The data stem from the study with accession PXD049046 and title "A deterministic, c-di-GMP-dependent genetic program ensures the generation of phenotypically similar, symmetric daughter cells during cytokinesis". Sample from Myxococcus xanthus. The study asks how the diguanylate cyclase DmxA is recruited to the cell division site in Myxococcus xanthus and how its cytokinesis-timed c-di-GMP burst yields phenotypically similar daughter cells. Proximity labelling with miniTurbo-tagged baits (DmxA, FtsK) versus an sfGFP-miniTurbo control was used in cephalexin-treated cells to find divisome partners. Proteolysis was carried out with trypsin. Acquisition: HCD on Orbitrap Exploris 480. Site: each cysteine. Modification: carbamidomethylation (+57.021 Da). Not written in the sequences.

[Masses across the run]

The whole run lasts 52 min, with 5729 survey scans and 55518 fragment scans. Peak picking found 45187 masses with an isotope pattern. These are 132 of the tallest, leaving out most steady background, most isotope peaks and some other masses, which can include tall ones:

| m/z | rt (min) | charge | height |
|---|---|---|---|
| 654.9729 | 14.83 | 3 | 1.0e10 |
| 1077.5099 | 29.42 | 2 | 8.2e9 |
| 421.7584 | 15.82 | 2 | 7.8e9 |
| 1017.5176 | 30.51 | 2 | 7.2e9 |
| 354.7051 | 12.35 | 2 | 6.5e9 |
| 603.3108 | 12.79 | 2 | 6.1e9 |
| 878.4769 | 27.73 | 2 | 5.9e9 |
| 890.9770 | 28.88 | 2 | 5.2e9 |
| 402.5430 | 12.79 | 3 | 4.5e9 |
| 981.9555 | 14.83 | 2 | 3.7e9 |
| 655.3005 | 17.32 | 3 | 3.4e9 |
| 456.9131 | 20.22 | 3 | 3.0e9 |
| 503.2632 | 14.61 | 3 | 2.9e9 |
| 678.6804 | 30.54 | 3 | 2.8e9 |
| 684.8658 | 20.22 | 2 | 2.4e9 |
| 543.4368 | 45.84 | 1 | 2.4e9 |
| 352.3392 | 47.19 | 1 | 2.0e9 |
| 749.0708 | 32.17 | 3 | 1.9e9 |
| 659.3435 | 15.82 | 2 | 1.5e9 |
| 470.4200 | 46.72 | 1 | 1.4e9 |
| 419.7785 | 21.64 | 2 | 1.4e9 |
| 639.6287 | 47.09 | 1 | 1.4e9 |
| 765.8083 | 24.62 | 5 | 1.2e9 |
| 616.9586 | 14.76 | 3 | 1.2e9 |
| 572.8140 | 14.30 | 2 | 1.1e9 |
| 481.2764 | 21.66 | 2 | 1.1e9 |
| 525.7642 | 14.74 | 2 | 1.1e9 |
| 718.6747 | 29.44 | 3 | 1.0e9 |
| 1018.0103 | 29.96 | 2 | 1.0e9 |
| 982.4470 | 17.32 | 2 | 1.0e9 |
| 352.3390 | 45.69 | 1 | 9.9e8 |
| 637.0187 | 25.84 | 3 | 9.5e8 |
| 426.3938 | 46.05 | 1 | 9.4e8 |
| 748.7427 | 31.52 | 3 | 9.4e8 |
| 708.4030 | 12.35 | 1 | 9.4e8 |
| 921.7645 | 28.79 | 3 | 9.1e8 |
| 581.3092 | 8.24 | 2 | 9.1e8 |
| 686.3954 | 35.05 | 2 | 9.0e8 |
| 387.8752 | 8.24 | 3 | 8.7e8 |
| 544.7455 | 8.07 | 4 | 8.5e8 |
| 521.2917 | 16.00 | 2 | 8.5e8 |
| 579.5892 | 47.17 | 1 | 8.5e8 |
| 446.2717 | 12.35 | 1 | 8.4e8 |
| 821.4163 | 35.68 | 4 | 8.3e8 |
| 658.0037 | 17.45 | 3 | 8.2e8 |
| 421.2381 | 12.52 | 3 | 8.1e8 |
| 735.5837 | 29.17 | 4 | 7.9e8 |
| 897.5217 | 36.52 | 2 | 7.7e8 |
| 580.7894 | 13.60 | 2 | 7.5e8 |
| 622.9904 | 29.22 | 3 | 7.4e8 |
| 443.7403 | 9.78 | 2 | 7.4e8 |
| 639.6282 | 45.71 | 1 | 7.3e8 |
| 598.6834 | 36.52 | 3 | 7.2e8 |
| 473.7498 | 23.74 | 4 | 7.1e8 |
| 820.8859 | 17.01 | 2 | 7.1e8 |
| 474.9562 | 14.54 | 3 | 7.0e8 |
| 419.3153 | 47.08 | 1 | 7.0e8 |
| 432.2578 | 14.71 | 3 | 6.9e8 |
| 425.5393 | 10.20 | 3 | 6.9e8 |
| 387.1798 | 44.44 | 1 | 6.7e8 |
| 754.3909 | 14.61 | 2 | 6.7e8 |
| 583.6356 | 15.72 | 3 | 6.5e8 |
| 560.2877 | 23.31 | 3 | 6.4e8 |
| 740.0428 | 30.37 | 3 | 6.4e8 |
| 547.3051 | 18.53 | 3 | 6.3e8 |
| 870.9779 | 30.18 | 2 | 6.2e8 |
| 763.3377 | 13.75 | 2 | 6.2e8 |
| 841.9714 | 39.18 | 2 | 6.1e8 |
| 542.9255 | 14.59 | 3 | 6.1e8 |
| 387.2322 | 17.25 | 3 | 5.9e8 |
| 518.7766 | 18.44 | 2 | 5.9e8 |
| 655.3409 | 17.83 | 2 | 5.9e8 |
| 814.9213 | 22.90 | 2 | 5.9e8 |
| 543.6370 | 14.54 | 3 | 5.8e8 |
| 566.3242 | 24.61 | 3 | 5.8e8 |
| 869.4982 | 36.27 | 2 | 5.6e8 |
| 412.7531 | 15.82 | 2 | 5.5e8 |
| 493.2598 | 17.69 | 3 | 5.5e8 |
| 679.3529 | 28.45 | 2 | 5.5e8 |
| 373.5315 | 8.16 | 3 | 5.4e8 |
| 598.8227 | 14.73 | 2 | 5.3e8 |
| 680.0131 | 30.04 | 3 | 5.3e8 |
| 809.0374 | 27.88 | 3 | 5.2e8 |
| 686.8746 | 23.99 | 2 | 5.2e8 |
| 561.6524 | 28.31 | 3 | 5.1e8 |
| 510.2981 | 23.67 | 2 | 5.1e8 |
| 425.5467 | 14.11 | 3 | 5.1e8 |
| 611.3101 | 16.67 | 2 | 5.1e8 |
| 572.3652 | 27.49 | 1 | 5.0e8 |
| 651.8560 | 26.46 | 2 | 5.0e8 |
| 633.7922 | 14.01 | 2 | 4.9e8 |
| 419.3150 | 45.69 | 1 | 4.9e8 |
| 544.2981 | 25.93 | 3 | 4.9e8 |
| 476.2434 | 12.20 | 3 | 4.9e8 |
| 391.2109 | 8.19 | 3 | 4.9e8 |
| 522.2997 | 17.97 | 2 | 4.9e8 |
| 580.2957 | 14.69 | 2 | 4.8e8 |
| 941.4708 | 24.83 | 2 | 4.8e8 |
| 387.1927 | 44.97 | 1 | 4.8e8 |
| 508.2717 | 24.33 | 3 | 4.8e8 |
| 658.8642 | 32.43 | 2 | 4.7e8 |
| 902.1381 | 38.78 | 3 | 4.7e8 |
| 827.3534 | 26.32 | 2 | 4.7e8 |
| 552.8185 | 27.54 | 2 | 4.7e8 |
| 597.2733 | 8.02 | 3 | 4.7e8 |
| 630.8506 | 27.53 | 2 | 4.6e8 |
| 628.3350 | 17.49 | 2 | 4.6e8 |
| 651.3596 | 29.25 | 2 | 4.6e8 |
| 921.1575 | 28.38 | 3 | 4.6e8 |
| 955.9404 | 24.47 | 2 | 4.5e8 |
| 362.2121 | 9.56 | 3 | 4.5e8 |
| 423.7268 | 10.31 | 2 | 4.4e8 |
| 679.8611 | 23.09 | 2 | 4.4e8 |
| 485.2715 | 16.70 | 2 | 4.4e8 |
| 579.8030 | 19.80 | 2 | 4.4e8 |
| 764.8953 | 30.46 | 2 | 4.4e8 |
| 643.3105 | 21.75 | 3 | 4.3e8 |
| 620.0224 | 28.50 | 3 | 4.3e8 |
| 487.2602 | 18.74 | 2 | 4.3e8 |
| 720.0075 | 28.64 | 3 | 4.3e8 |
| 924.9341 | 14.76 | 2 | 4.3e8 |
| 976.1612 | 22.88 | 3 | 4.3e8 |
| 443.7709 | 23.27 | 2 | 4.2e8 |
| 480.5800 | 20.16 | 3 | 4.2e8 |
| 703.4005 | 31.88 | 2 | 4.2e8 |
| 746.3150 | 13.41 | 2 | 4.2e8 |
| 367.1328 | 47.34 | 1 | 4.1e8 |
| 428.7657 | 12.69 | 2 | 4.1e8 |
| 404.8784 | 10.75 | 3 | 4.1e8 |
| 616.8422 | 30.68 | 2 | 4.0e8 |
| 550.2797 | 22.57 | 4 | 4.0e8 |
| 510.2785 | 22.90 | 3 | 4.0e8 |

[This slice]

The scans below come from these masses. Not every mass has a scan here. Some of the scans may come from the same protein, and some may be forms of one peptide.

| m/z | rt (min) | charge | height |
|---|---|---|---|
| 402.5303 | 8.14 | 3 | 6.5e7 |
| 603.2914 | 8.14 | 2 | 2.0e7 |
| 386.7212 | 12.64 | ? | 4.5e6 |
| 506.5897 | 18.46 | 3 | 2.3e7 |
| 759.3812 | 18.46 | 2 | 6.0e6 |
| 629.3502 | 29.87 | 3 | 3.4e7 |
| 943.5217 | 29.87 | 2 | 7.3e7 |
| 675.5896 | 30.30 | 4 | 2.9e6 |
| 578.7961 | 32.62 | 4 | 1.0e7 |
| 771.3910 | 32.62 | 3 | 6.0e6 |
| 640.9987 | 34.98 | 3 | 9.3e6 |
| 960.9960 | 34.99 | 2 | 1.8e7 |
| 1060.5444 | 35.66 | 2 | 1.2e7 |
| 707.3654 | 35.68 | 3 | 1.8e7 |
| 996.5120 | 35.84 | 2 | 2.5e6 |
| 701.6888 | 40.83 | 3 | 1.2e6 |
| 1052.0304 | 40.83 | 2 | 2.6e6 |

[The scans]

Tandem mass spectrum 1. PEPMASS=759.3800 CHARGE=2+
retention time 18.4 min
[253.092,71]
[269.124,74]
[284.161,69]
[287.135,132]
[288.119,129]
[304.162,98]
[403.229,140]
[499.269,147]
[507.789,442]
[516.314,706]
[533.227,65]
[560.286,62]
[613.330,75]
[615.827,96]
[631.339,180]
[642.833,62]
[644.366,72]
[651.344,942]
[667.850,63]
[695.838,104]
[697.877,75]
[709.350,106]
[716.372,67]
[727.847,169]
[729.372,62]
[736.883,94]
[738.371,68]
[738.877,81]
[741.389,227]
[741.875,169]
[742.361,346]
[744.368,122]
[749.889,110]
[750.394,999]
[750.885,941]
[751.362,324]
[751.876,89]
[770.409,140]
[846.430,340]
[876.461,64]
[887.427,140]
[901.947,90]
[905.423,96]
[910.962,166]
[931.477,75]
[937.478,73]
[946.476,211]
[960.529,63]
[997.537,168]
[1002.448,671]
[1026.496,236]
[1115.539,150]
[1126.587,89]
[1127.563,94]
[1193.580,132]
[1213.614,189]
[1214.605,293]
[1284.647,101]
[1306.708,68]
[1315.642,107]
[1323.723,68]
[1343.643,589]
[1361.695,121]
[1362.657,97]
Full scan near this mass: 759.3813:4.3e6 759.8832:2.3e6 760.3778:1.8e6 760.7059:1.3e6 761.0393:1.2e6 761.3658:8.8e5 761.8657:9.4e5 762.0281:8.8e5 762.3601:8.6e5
Assignments: y2-NH3 = 287.135; b3 = 288.119; y2 = 304.162; y3 = 403.229; y8-NH3++ = 499.269; y8++ = 507.789; y4 = 516.314; y5-H2O = 613.330; y10++ = 615.827; y5 = 631.339; y11-NH3++ = 642.833; y11++ = 651.344; y6-NH3 = 770.409; b8 = 887.427; y8-NH3 = 997.537; b9 = 1002.448; b10 = 1115.539; y9-NH3 = 1126.587; y10-NH3 = 1213.614; b11 = 1214.605; y11-NH3 = 1284.647; a12 = 1315.642; b12 = 1343.643
Assignment: SEASENIRDIVER, 99%
From: Carbonic anhydrase (MXAN_0617, Q1DEN8)

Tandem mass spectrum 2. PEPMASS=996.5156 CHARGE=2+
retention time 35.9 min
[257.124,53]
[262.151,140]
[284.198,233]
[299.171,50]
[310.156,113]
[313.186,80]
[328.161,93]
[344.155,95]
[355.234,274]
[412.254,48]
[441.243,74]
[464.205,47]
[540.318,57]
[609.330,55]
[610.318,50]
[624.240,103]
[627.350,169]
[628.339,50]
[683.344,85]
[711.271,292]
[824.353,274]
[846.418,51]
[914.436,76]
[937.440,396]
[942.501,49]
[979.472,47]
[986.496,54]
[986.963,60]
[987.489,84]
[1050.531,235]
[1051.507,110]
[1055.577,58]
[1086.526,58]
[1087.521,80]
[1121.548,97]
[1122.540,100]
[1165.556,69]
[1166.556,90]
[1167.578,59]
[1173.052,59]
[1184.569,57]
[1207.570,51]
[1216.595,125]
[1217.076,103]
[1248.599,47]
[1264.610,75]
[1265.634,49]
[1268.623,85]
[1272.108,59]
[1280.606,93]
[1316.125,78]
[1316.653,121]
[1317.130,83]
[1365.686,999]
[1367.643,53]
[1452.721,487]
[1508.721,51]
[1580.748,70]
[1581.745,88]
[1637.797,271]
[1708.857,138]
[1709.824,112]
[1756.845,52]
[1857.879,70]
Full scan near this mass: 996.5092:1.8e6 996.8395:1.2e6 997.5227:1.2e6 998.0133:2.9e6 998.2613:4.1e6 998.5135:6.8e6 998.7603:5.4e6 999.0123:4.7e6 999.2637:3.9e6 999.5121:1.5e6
Assignments: internal AGQ = 257.124; y2 = 262.151; b3 = 284.198; internal AGQS = 344.155; b4 = 355.234; b5 = 412.254; y4 = 464.205; b6 = 540.318; b7-H2O = 609.330; b7-NH3 = 610.318; y5 = 624.240; b7 = 627.350; y12++ = 683.344; y6 = 711.271; y7 = 824.353; y16-NH3++ = 846.418; y8 = 937.440; b10 = 942.501; y9 = 1050.531; b11 = 1055.577; y10 = 1121.548; y11 = 1268.623; y12 = 1365.686; y13 = 1452.721; y14 = 1580.748; y14 isotope = 1581.745; y15 = 1637.797; y16 = 1708.857
Assignment: ALVAGQSPFAIILSCSDSR, 99%
From: Carbonic anhydrase (MXAN_0617, Q1DEN8)

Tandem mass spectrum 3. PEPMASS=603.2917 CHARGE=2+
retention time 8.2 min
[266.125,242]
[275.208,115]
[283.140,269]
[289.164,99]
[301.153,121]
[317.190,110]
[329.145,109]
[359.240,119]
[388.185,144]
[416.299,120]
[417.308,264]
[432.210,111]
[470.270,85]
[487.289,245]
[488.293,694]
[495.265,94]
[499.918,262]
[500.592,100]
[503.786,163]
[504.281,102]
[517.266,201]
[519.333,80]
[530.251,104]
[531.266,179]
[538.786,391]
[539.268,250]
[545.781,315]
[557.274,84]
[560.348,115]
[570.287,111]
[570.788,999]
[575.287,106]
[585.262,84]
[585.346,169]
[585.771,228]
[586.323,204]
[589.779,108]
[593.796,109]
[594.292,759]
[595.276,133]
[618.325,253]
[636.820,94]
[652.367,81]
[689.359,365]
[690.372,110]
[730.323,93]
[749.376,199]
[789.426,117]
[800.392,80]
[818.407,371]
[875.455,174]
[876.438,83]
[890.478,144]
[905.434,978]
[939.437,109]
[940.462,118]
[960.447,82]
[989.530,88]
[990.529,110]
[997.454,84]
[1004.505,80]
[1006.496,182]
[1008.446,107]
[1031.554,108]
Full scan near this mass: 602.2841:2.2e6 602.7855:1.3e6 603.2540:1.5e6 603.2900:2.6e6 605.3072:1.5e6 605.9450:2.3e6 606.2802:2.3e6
Assignments: b3-H2O = 283.140; b3 = 301.153; b7-H2O++ = 329.145; b4 = 388.185; y9++ = 517.266; y10++ = 545.781; precursor-H2O++ = 594.292; y5 = 618.325; y6 = 689.359; y7-H2O = 800.392; y7 = 818.407; y8 = 905.434
Assignment: DGKSEASENIR, 99%
From: Carbonic anhydrase (MXAN_0617, Q1DEN8)

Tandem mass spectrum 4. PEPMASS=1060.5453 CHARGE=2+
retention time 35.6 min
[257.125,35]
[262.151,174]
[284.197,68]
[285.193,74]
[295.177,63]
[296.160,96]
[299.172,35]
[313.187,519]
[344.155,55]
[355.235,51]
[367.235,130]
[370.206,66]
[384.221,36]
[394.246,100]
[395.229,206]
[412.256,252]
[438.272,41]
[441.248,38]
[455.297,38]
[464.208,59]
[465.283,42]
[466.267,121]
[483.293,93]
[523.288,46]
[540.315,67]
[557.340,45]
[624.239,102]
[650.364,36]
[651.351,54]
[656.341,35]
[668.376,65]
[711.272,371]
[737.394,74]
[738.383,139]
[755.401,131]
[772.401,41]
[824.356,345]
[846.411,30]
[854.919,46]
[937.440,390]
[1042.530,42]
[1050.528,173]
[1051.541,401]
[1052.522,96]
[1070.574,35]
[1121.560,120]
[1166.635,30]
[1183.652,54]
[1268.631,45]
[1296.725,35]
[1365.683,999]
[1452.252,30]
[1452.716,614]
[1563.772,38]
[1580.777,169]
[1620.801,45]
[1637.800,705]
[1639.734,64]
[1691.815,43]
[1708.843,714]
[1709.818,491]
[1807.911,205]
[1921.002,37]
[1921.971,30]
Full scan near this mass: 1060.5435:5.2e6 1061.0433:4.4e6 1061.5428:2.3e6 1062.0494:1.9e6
Against scan 2, this peptide measures about 128.06 Da heavier. Shared peaks include scan 2's y9, y10, y11, y12, y13, y14, y15 and y16. Shifted by that mass: that scan's b3 to 412.256 (b4 here), b4 to 483.293 (b5 here), b5 to 540.315 (b6 here), b6 to 668.376 (b7 here), b7 to 755.401 (b8 here).
Assignments: internal AGQ = 257.125; y2 = 262.151; internal ALV = 284.197; a3 = 285.193; b3-H2O = 295.177; b3-NH3 = 296.160; b3 = 313.187; internal AGQS = 344.155; internal ALVA = 355.235; b4-H2O = 394.246; b4-NH3 = 395.229; b4 = 412.256; a5 = 455.297; y4 = 464.208; b5-H2O = 465.283; b5-NH3 = 466.267; b5 = 483.293; b6-NH3 = 523.288; b6 = 540.315; y5 = 624.239; b7-H2O = 650.364; b7-NH3 = 651.351; b7 = 668.376; y6 = 711.272; b8-H2O = 737.394; b8-NH3 = 738.383; b8 = 755.401; y7 = 824.356; y16-NH3++ = 846.411; y16++ = 854.919; y8 = 937.440; y9 = 1050.528; precursor-H2O++ = 1051.541; b11 = 1070.574; y10 = 1121.560; b12-NH3 = 1166.635; b12 = 1183.652; y11 = 1268.631; b13 = 1296.725; y12 = 1365.683; y13 = 1452.716; y14 = 1580.777; y15 = 1637.800; y16-NH3 = 1691.815; y16 = 1708.843; y17 = 1807.911; y18 = 1921.002
Assignment: QALVAGQSPFAIILSCSDSR, 99%
From: Carbonic anhydrase (MXAN_0617, Q1DEN8)

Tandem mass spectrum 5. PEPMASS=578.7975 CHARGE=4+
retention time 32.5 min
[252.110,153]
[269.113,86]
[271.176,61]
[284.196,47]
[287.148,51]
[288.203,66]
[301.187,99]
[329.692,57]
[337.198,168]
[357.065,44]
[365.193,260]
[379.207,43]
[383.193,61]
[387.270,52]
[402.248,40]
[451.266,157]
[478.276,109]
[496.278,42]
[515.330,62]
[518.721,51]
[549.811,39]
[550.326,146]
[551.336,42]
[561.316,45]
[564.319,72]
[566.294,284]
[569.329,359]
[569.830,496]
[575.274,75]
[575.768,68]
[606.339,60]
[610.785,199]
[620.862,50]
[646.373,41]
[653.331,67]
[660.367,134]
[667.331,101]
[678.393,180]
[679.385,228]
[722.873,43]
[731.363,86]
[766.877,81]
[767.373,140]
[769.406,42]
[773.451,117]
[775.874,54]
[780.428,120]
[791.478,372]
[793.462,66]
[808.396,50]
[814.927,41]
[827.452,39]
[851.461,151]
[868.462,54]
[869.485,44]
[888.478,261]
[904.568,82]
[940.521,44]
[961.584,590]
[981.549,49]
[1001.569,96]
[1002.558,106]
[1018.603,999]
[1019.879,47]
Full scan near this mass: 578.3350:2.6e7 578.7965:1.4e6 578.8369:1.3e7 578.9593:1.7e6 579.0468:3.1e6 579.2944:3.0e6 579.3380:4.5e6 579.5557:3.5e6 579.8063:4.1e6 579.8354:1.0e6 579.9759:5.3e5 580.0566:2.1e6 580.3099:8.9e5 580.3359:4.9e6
Assignments: y2-NH3 = 271.176; b3 = 284.196; y2 = 288.203; y3 = 451.266; y4 = 566.294; b11++ = 575.274; b12++ = 610.785; b13++ = 667.331; y5 = 679.385; b14++ = 731.363; b15++ = 766.877; b15++ isotope = 767.373; y6 = 780.428; b16-H2O++ = 808.396; y7 = 851.461
Assignment: LAVVMGHSHCGAIQATLDYLR, 99%
From: Carbonic anhydrase (MXAN_0617, Q1DEN8)
Apparently also in the isolation window: HGGILQYVLR, charge 2, m/z 578.34; its peaks: b3 = 252.110; b4 = 365.193; y3 = 387.270; b5 = 478.276; b6 = 606.339; y5 = 678.393; y6 = 791.478; y7 = 904.568; y8 = 961.584; b9 = 981.549; y9 = 1018.603

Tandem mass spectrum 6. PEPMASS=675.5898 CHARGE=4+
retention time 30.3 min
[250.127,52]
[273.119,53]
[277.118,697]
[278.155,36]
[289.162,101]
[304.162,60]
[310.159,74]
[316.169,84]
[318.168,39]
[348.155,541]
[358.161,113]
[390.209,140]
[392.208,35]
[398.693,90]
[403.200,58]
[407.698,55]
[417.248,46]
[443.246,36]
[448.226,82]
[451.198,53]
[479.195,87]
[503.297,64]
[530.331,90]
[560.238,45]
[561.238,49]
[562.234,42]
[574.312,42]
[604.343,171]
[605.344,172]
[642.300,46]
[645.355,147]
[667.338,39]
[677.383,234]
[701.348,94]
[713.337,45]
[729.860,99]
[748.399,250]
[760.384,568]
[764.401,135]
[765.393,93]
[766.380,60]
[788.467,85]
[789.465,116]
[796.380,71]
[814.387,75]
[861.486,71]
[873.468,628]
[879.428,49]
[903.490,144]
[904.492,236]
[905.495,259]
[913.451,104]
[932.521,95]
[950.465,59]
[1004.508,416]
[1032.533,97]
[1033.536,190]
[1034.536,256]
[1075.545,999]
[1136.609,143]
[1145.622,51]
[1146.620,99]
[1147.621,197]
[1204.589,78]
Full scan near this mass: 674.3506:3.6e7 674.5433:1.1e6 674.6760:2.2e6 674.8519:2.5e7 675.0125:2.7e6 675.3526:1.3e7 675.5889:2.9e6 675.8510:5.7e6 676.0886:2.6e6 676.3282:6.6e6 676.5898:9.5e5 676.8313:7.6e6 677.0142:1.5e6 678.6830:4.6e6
Assignments: y2 = 278.155; b7-H2O++ = 398.693; b7++ = 407.698; b8-H2O++ = 448.226; b5 = 642.300; y5 = 667.338; y10++ = 701.348; b6 = 713.337; y11++ = 729.860; y6 = 764.401; b7-H2O = 796.380; b7 = 814.387; y7 = 879.428; b8 = 913.451; y8 = 950.465
Assignment: CREPVATVVSAAGPK(+226.08)ADPEFLMK, 40%
From: Carbonic anhydrase (MXAN_0617, Q1DEN8), if the peptide is right

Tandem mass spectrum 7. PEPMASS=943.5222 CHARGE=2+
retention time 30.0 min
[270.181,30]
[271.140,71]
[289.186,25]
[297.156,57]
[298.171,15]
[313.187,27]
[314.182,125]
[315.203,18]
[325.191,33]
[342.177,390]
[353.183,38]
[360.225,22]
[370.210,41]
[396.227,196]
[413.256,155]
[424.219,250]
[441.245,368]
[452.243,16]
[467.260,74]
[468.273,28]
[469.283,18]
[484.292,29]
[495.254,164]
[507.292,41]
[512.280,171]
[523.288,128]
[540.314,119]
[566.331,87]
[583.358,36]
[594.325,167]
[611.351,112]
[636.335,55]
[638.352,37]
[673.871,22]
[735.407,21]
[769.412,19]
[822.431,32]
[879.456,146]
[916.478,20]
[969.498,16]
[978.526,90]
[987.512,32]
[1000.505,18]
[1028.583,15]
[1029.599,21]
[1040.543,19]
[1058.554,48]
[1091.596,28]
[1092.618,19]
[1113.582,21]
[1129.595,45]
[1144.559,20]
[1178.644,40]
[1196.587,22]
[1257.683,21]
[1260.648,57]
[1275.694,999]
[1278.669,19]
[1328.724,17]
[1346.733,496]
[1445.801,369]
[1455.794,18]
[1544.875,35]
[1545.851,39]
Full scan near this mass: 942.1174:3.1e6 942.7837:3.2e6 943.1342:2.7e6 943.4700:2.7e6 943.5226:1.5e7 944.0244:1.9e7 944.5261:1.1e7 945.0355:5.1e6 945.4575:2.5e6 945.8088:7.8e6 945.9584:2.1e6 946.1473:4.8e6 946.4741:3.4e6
Assignments: internal VVA = 270.181; internal GNV = 271.140; y3 = 289.186; internal NVV = 313.187; a4 = 314.182; b4 = 342.177; y4 = 360.225; internal GNVV = 370.210; b5-NH3 = 424.219; b5 = 441.245; y5 = 507.292; b6-NH3 = 523.288; b6 = 540.314; a7 = 583.358; b7-NH3 = 594.325; b7 = 611.351; y6 = 636.335; y13++ = 638.352; y14++ = 673.871; y7 = 735.407; y8 = 822.431; y9 = 879.456; y10 = 978.526; y12 = 1178.644; y13-H2O = 1257.683; y13 = 1275.694; y14-H2O = 1328.724; y14 = 1346.733; y15 = 1445.801; y16 = 1544.875
Assignment: VAGNVVAPSLVGSVEFAAAK, 99%
From: Carbonic anhydrase (MXAN_0617, Q1DEN8)

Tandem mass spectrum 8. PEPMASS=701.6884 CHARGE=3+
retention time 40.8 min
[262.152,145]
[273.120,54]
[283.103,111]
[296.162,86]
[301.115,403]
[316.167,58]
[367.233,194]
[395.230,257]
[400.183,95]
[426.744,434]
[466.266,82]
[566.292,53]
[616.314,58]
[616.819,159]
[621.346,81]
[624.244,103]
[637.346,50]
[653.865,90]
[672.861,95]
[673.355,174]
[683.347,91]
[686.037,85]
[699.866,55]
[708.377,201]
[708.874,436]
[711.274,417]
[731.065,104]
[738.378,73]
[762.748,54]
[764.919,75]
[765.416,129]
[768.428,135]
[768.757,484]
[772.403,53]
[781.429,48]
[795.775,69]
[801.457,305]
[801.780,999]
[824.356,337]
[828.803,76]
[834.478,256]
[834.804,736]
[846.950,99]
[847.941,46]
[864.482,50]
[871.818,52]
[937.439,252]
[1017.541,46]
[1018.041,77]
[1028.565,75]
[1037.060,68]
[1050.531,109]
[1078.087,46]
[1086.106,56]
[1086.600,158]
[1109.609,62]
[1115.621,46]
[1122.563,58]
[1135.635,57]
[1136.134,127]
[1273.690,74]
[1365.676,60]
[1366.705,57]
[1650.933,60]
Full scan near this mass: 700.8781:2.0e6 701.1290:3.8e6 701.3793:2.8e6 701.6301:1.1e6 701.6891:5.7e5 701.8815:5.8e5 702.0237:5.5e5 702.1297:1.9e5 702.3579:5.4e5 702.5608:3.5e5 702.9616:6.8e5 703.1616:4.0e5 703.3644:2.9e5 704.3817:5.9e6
Against scan 4, the neutral mass is about 17.03 Da lighter. Shared peaks include that scan's y2, y5, y6, y7, y8, y9 and y12. Shifted by that mass: scan 4's b3 to 296.162, b4 to 395.230, b5 to 466.266, b8 to 738.378.
Assignments: y2 = 262.152; internal GQS = 273.120; b3 = 296.162; internal PFA = 316.167; a4 = 367.233; b4 = 395.230; b5 = 466.266; y5 = 624.244; y12++ = 683.347; y6 = 711.274; b8 = 738.378; y7 = 824.356; y8 = 937.439; y9 = 1050.531; y12 = 1365.676
Assignment: (-17.03)-QALVAGQSPFAIILSCSDSR, 99%
From: Carbonic anhydrase (MXAN_0617, Q1DEN8)

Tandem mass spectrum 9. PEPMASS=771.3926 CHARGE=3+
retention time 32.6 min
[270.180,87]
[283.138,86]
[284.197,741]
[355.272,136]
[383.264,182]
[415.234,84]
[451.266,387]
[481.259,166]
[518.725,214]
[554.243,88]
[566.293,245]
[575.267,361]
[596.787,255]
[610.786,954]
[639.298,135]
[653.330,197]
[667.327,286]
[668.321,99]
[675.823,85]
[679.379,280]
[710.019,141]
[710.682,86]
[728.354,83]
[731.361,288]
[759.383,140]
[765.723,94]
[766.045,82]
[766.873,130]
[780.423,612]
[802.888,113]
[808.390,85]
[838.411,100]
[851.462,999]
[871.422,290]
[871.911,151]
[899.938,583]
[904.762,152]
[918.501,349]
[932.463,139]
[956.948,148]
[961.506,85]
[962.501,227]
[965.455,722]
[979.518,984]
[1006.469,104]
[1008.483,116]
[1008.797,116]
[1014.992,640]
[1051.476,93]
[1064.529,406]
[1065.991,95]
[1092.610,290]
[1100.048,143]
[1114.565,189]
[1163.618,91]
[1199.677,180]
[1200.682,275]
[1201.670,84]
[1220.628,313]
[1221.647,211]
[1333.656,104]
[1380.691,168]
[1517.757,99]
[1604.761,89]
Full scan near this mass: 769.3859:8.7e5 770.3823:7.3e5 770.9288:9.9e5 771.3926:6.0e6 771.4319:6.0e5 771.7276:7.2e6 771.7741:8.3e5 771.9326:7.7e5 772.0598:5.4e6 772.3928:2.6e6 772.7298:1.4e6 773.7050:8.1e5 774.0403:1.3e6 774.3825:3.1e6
Same neutral mass as scan 5, at another charge and at about the same time. The peaks in common include that scan's b13++, b14++, b15++, y3, y4, y5, y6 and y7.
Assignments: internal AVV = 270.180; b3 = 284.197; a4 = 355.272; b4 = 383.264; y3 = 451.266; y8-H2O++ = 481.259; y4 = 566.293; b11++ = 575.267; b12++ = 610.786; b13++ = 667.327; y5 = 679.379; y19+++ = 710.019; b14++ = 731.361; y13++ = 759.383; precursor-NH3+++ = 765.723; b15++ = 766.873; y6 = 780.423; y14++ = 802.888; b16-H2O++ = 808.390; y7 = 851.462; y15++ = 871.422; y16++ = 899.938; b9 = 932.463; y17-NH3++ = 956.948; y8-H2O = 961.506; y8-NH3 = 962.501; y17++ = 965.455; y8 = 979.518; y18-NH3++ = 1006.469; y18++ = 1014.992; y19++ = 1064.529; y9 = 1092.610; y20++ = 1100.048; b13 = 1333.656; y12 = 1380.691; y13 = 1517.757; y14 = 1604.761
Assignment: LAVVMGHSHCGAIQATLDYLR, 99%
From: Carbonic anhydrase (MXAN_0617, Q1DEN8)

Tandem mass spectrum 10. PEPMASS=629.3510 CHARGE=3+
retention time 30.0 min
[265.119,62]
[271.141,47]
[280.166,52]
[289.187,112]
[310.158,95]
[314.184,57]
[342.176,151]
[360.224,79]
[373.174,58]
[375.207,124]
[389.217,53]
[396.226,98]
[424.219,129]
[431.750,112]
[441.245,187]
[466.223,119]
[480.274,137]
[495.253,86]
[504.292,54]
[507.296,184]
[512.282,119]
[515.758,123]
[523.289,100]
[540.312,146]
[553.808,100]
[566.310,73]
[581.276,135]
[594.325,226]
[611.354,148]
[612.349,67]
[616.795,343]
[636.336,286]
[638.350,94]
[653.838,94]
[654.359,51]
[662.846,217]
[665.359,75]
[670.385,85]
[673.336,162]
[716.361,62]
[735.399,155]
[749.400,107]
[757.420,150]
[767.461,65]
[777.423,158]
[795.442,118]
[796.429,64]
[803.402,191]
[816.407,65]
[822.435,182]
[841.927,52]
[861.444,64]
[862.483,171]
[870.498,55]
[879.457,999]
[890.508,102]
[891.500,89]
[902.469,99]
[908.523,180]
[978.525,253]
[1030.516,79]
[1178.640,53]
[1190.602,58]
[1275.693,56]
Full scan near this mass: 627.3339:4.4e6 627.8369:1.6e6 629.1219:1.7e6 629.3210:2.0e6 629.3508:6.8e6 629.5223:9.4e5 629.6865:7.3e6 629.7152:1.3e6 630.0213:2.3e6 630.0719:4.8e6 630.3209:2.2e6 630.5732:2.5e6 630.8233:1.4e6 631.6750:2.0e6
Same neutral mass as scan 7, at another charge and at about the same time. Recurring here: scan 7's y6, y7, y8, y9, y10, y12, y13 and y13++.
Assignments: internal GNV = 271.141; y3 = 289.187; y6-NH3++ = 310.158; a4 = 314.184; b4 = 342.176; y4 = 360.224; internal GSVE = 373.174; b5-NH3 = 424.219; b5 = 441.245; y5 = 507.296; b6-NH3 = 523.289; b6 = 540.312; b7-NH3 = 594.325; b7 = 611.354; y6 = 636.336; y13++ = 638.350; y14-NH3++ = 665.359; y7 = 735.399; b9-H2O = 777.423; b9 = 795.442; y8 = 822.435; y9-H2O = 861.444; y9 = 879.457; b10-H2O = 890.508; b10-NH3 = 891.500; b10 = 908.523; y10 = 978.525; y12 = 1178.640; y13 = 1275.693
Assignment: VAGNVVAPSLVGSVEFAAAK, 99%
From: Carbonic anhydrase (MXAN_0617, Q1DEN8)
Apparently also in the isolation window: RAHVVADLPFMSYQVSNQEAVR, charge 4, m/z 630.07; its peaks: b7 = 749.400; y7 = 803.402; b8 = 862.483; y8 = 902.469

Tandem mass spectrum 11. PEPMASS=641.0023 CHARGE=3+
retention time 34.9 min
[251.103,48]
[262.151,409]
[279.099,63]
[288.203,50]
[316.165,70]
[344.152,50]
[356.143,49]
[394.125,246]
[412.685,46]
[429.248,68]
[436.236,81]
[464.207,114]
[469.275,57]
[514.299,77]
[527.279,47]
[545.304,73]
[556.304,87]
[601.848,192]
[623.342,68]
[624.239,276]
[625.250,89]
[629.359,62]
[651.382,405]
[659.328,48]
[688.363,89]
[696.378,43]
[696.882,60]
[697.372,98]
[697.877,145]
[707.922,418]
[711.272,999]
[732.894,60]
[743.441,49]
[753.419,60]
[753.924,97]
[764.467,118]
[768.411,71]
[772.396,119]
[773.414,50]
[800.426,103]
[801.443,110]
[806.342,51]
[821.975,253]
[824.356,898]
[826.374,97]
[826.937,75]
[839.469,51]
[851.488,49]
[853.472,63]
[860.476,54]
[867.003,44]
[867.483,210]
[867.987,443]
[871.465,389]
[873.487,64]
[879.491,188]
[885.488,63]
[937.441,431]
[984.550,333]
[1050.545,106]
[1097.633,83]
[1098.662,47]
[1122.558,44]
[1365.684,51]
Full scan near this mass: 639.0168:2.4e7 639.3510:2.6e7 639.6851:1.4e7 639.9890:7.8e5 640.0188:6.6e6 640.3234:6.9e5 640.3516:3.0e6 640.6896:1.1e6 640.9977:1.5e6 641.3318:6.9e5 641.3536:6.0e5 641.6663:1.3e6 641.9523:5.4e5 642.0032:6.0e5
Against scan 2, this peptide measures about 71.03 Da lighter. The peaks in common include that scan's y2, y4, y5, y6, y7, y8 and y12. Shifted by that mass: that scan's b6 to 469.275 (b5 here), b10 to 871.465 (b9 here), b11 to 984.550 (b10 here).
Assignments: y2 = 262.151; internal PFA = 316.165; y6++ = 356.143; y7++ = 412.685; internal PFAI = 429.248; y4 = 464.207; b5 = 469.275; b6 = 556.304; y5 = 624.239; y6 = 711.272; b8 = 800.426; y7-H2O = 806.342; y7 = 824.356; b9 = 871.465; y8 = 937.441; b10 = 984.550; b11 = 1097.633; y12 = 1365.684
Assignment: LVAGQSPFAIILSCSDSR, 99%
From: Carbonic anhydrase (MXAN_0617, Q1DEN8)

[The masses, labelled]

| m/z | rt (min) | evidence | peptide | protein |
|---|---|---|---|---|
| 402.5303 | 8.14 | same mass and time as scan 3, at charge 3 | DGKSEASENIR | Carbonic anhydrase (Q1DEN8) |
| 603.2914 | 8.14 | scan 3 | DGKSEASENIR | Carbonic anhydrase (Q1DEN8) |
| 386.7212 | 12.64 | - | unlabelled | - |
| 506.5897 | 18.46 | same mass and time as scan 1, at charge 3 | SEASENIRDIVER | Carbonic anhydrase (Q1DEN8) |
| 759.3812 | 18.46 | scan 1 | SEASENIRDIVER | Carbonic anhydrase (Q1DEN8) |
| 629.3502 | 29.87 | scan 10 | VAGNVVAPSLVGSVEFAAAK | Carbonic anhydrase (Q1DEN8) |
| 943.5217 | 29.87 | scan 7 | VAGNVVAPSLVGSVEFAAAK | Carbonic anhydrase (Q1DEN8) |
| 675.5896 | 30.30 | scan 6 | CREPVATVVSAAGPK(+226.08)ADPEFLMK (only a guess) | Carbonic anhydrase (Q1DEN8), if the peptide is right |
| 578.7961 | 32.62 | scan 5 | LAVVMGHSHCGAIQATLDYLR | Carbonic anhydrase (Q1DEN8) |
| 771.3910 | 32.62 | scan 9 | LAVVMGHSHCGAIQATLDYLR | Carbonic anhydrase (Q1DEN8) |
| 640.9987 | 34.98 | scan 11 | LVAGQSPFAIILSCSDSR | Carbonic anhydrase (Q1DEN8) |
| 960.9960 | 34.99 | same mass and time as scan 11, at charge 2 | LVAGQSPFAIILSCSDSR | Carbonic anhydrase (Q1DEN8) |
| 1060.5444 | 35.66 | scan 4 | QALVAGQSPFAIILSCSDSR | Carbonic anhydrase (Q1DEN8) |
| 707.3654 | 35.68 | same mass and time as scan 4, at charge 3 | QALVAGQSPFAIILSCSDSR | Carbonic anhydrase (Q1DEN8) |
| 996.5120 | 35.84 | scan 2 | ALVAGQSPFAIILSCSDSR | Carbonic anhydrase (Q1DEN8) |
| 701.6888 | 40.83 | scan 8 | (-17.03)-QALVAGQSPFAIILSCSDSR | Carbonic anhydrase (Q1DEN8) |
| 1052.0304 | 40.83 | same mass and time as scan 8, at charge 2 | (-17.03)-QALVAGQSPFAIILSCSDSR | Carbonic anhydrase (Q1DEN8) |

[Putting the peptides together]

- Scans 1, 2, 3, 4, 5, 7, 8, 9, 10 and 11: 7 peptides of Carbonic anhydrase (MXAN_0617, Q1DEN8). These scans cover residues 42-61, 80-99 and 104-140 of its 213 residues. Scan 6 may belong here too.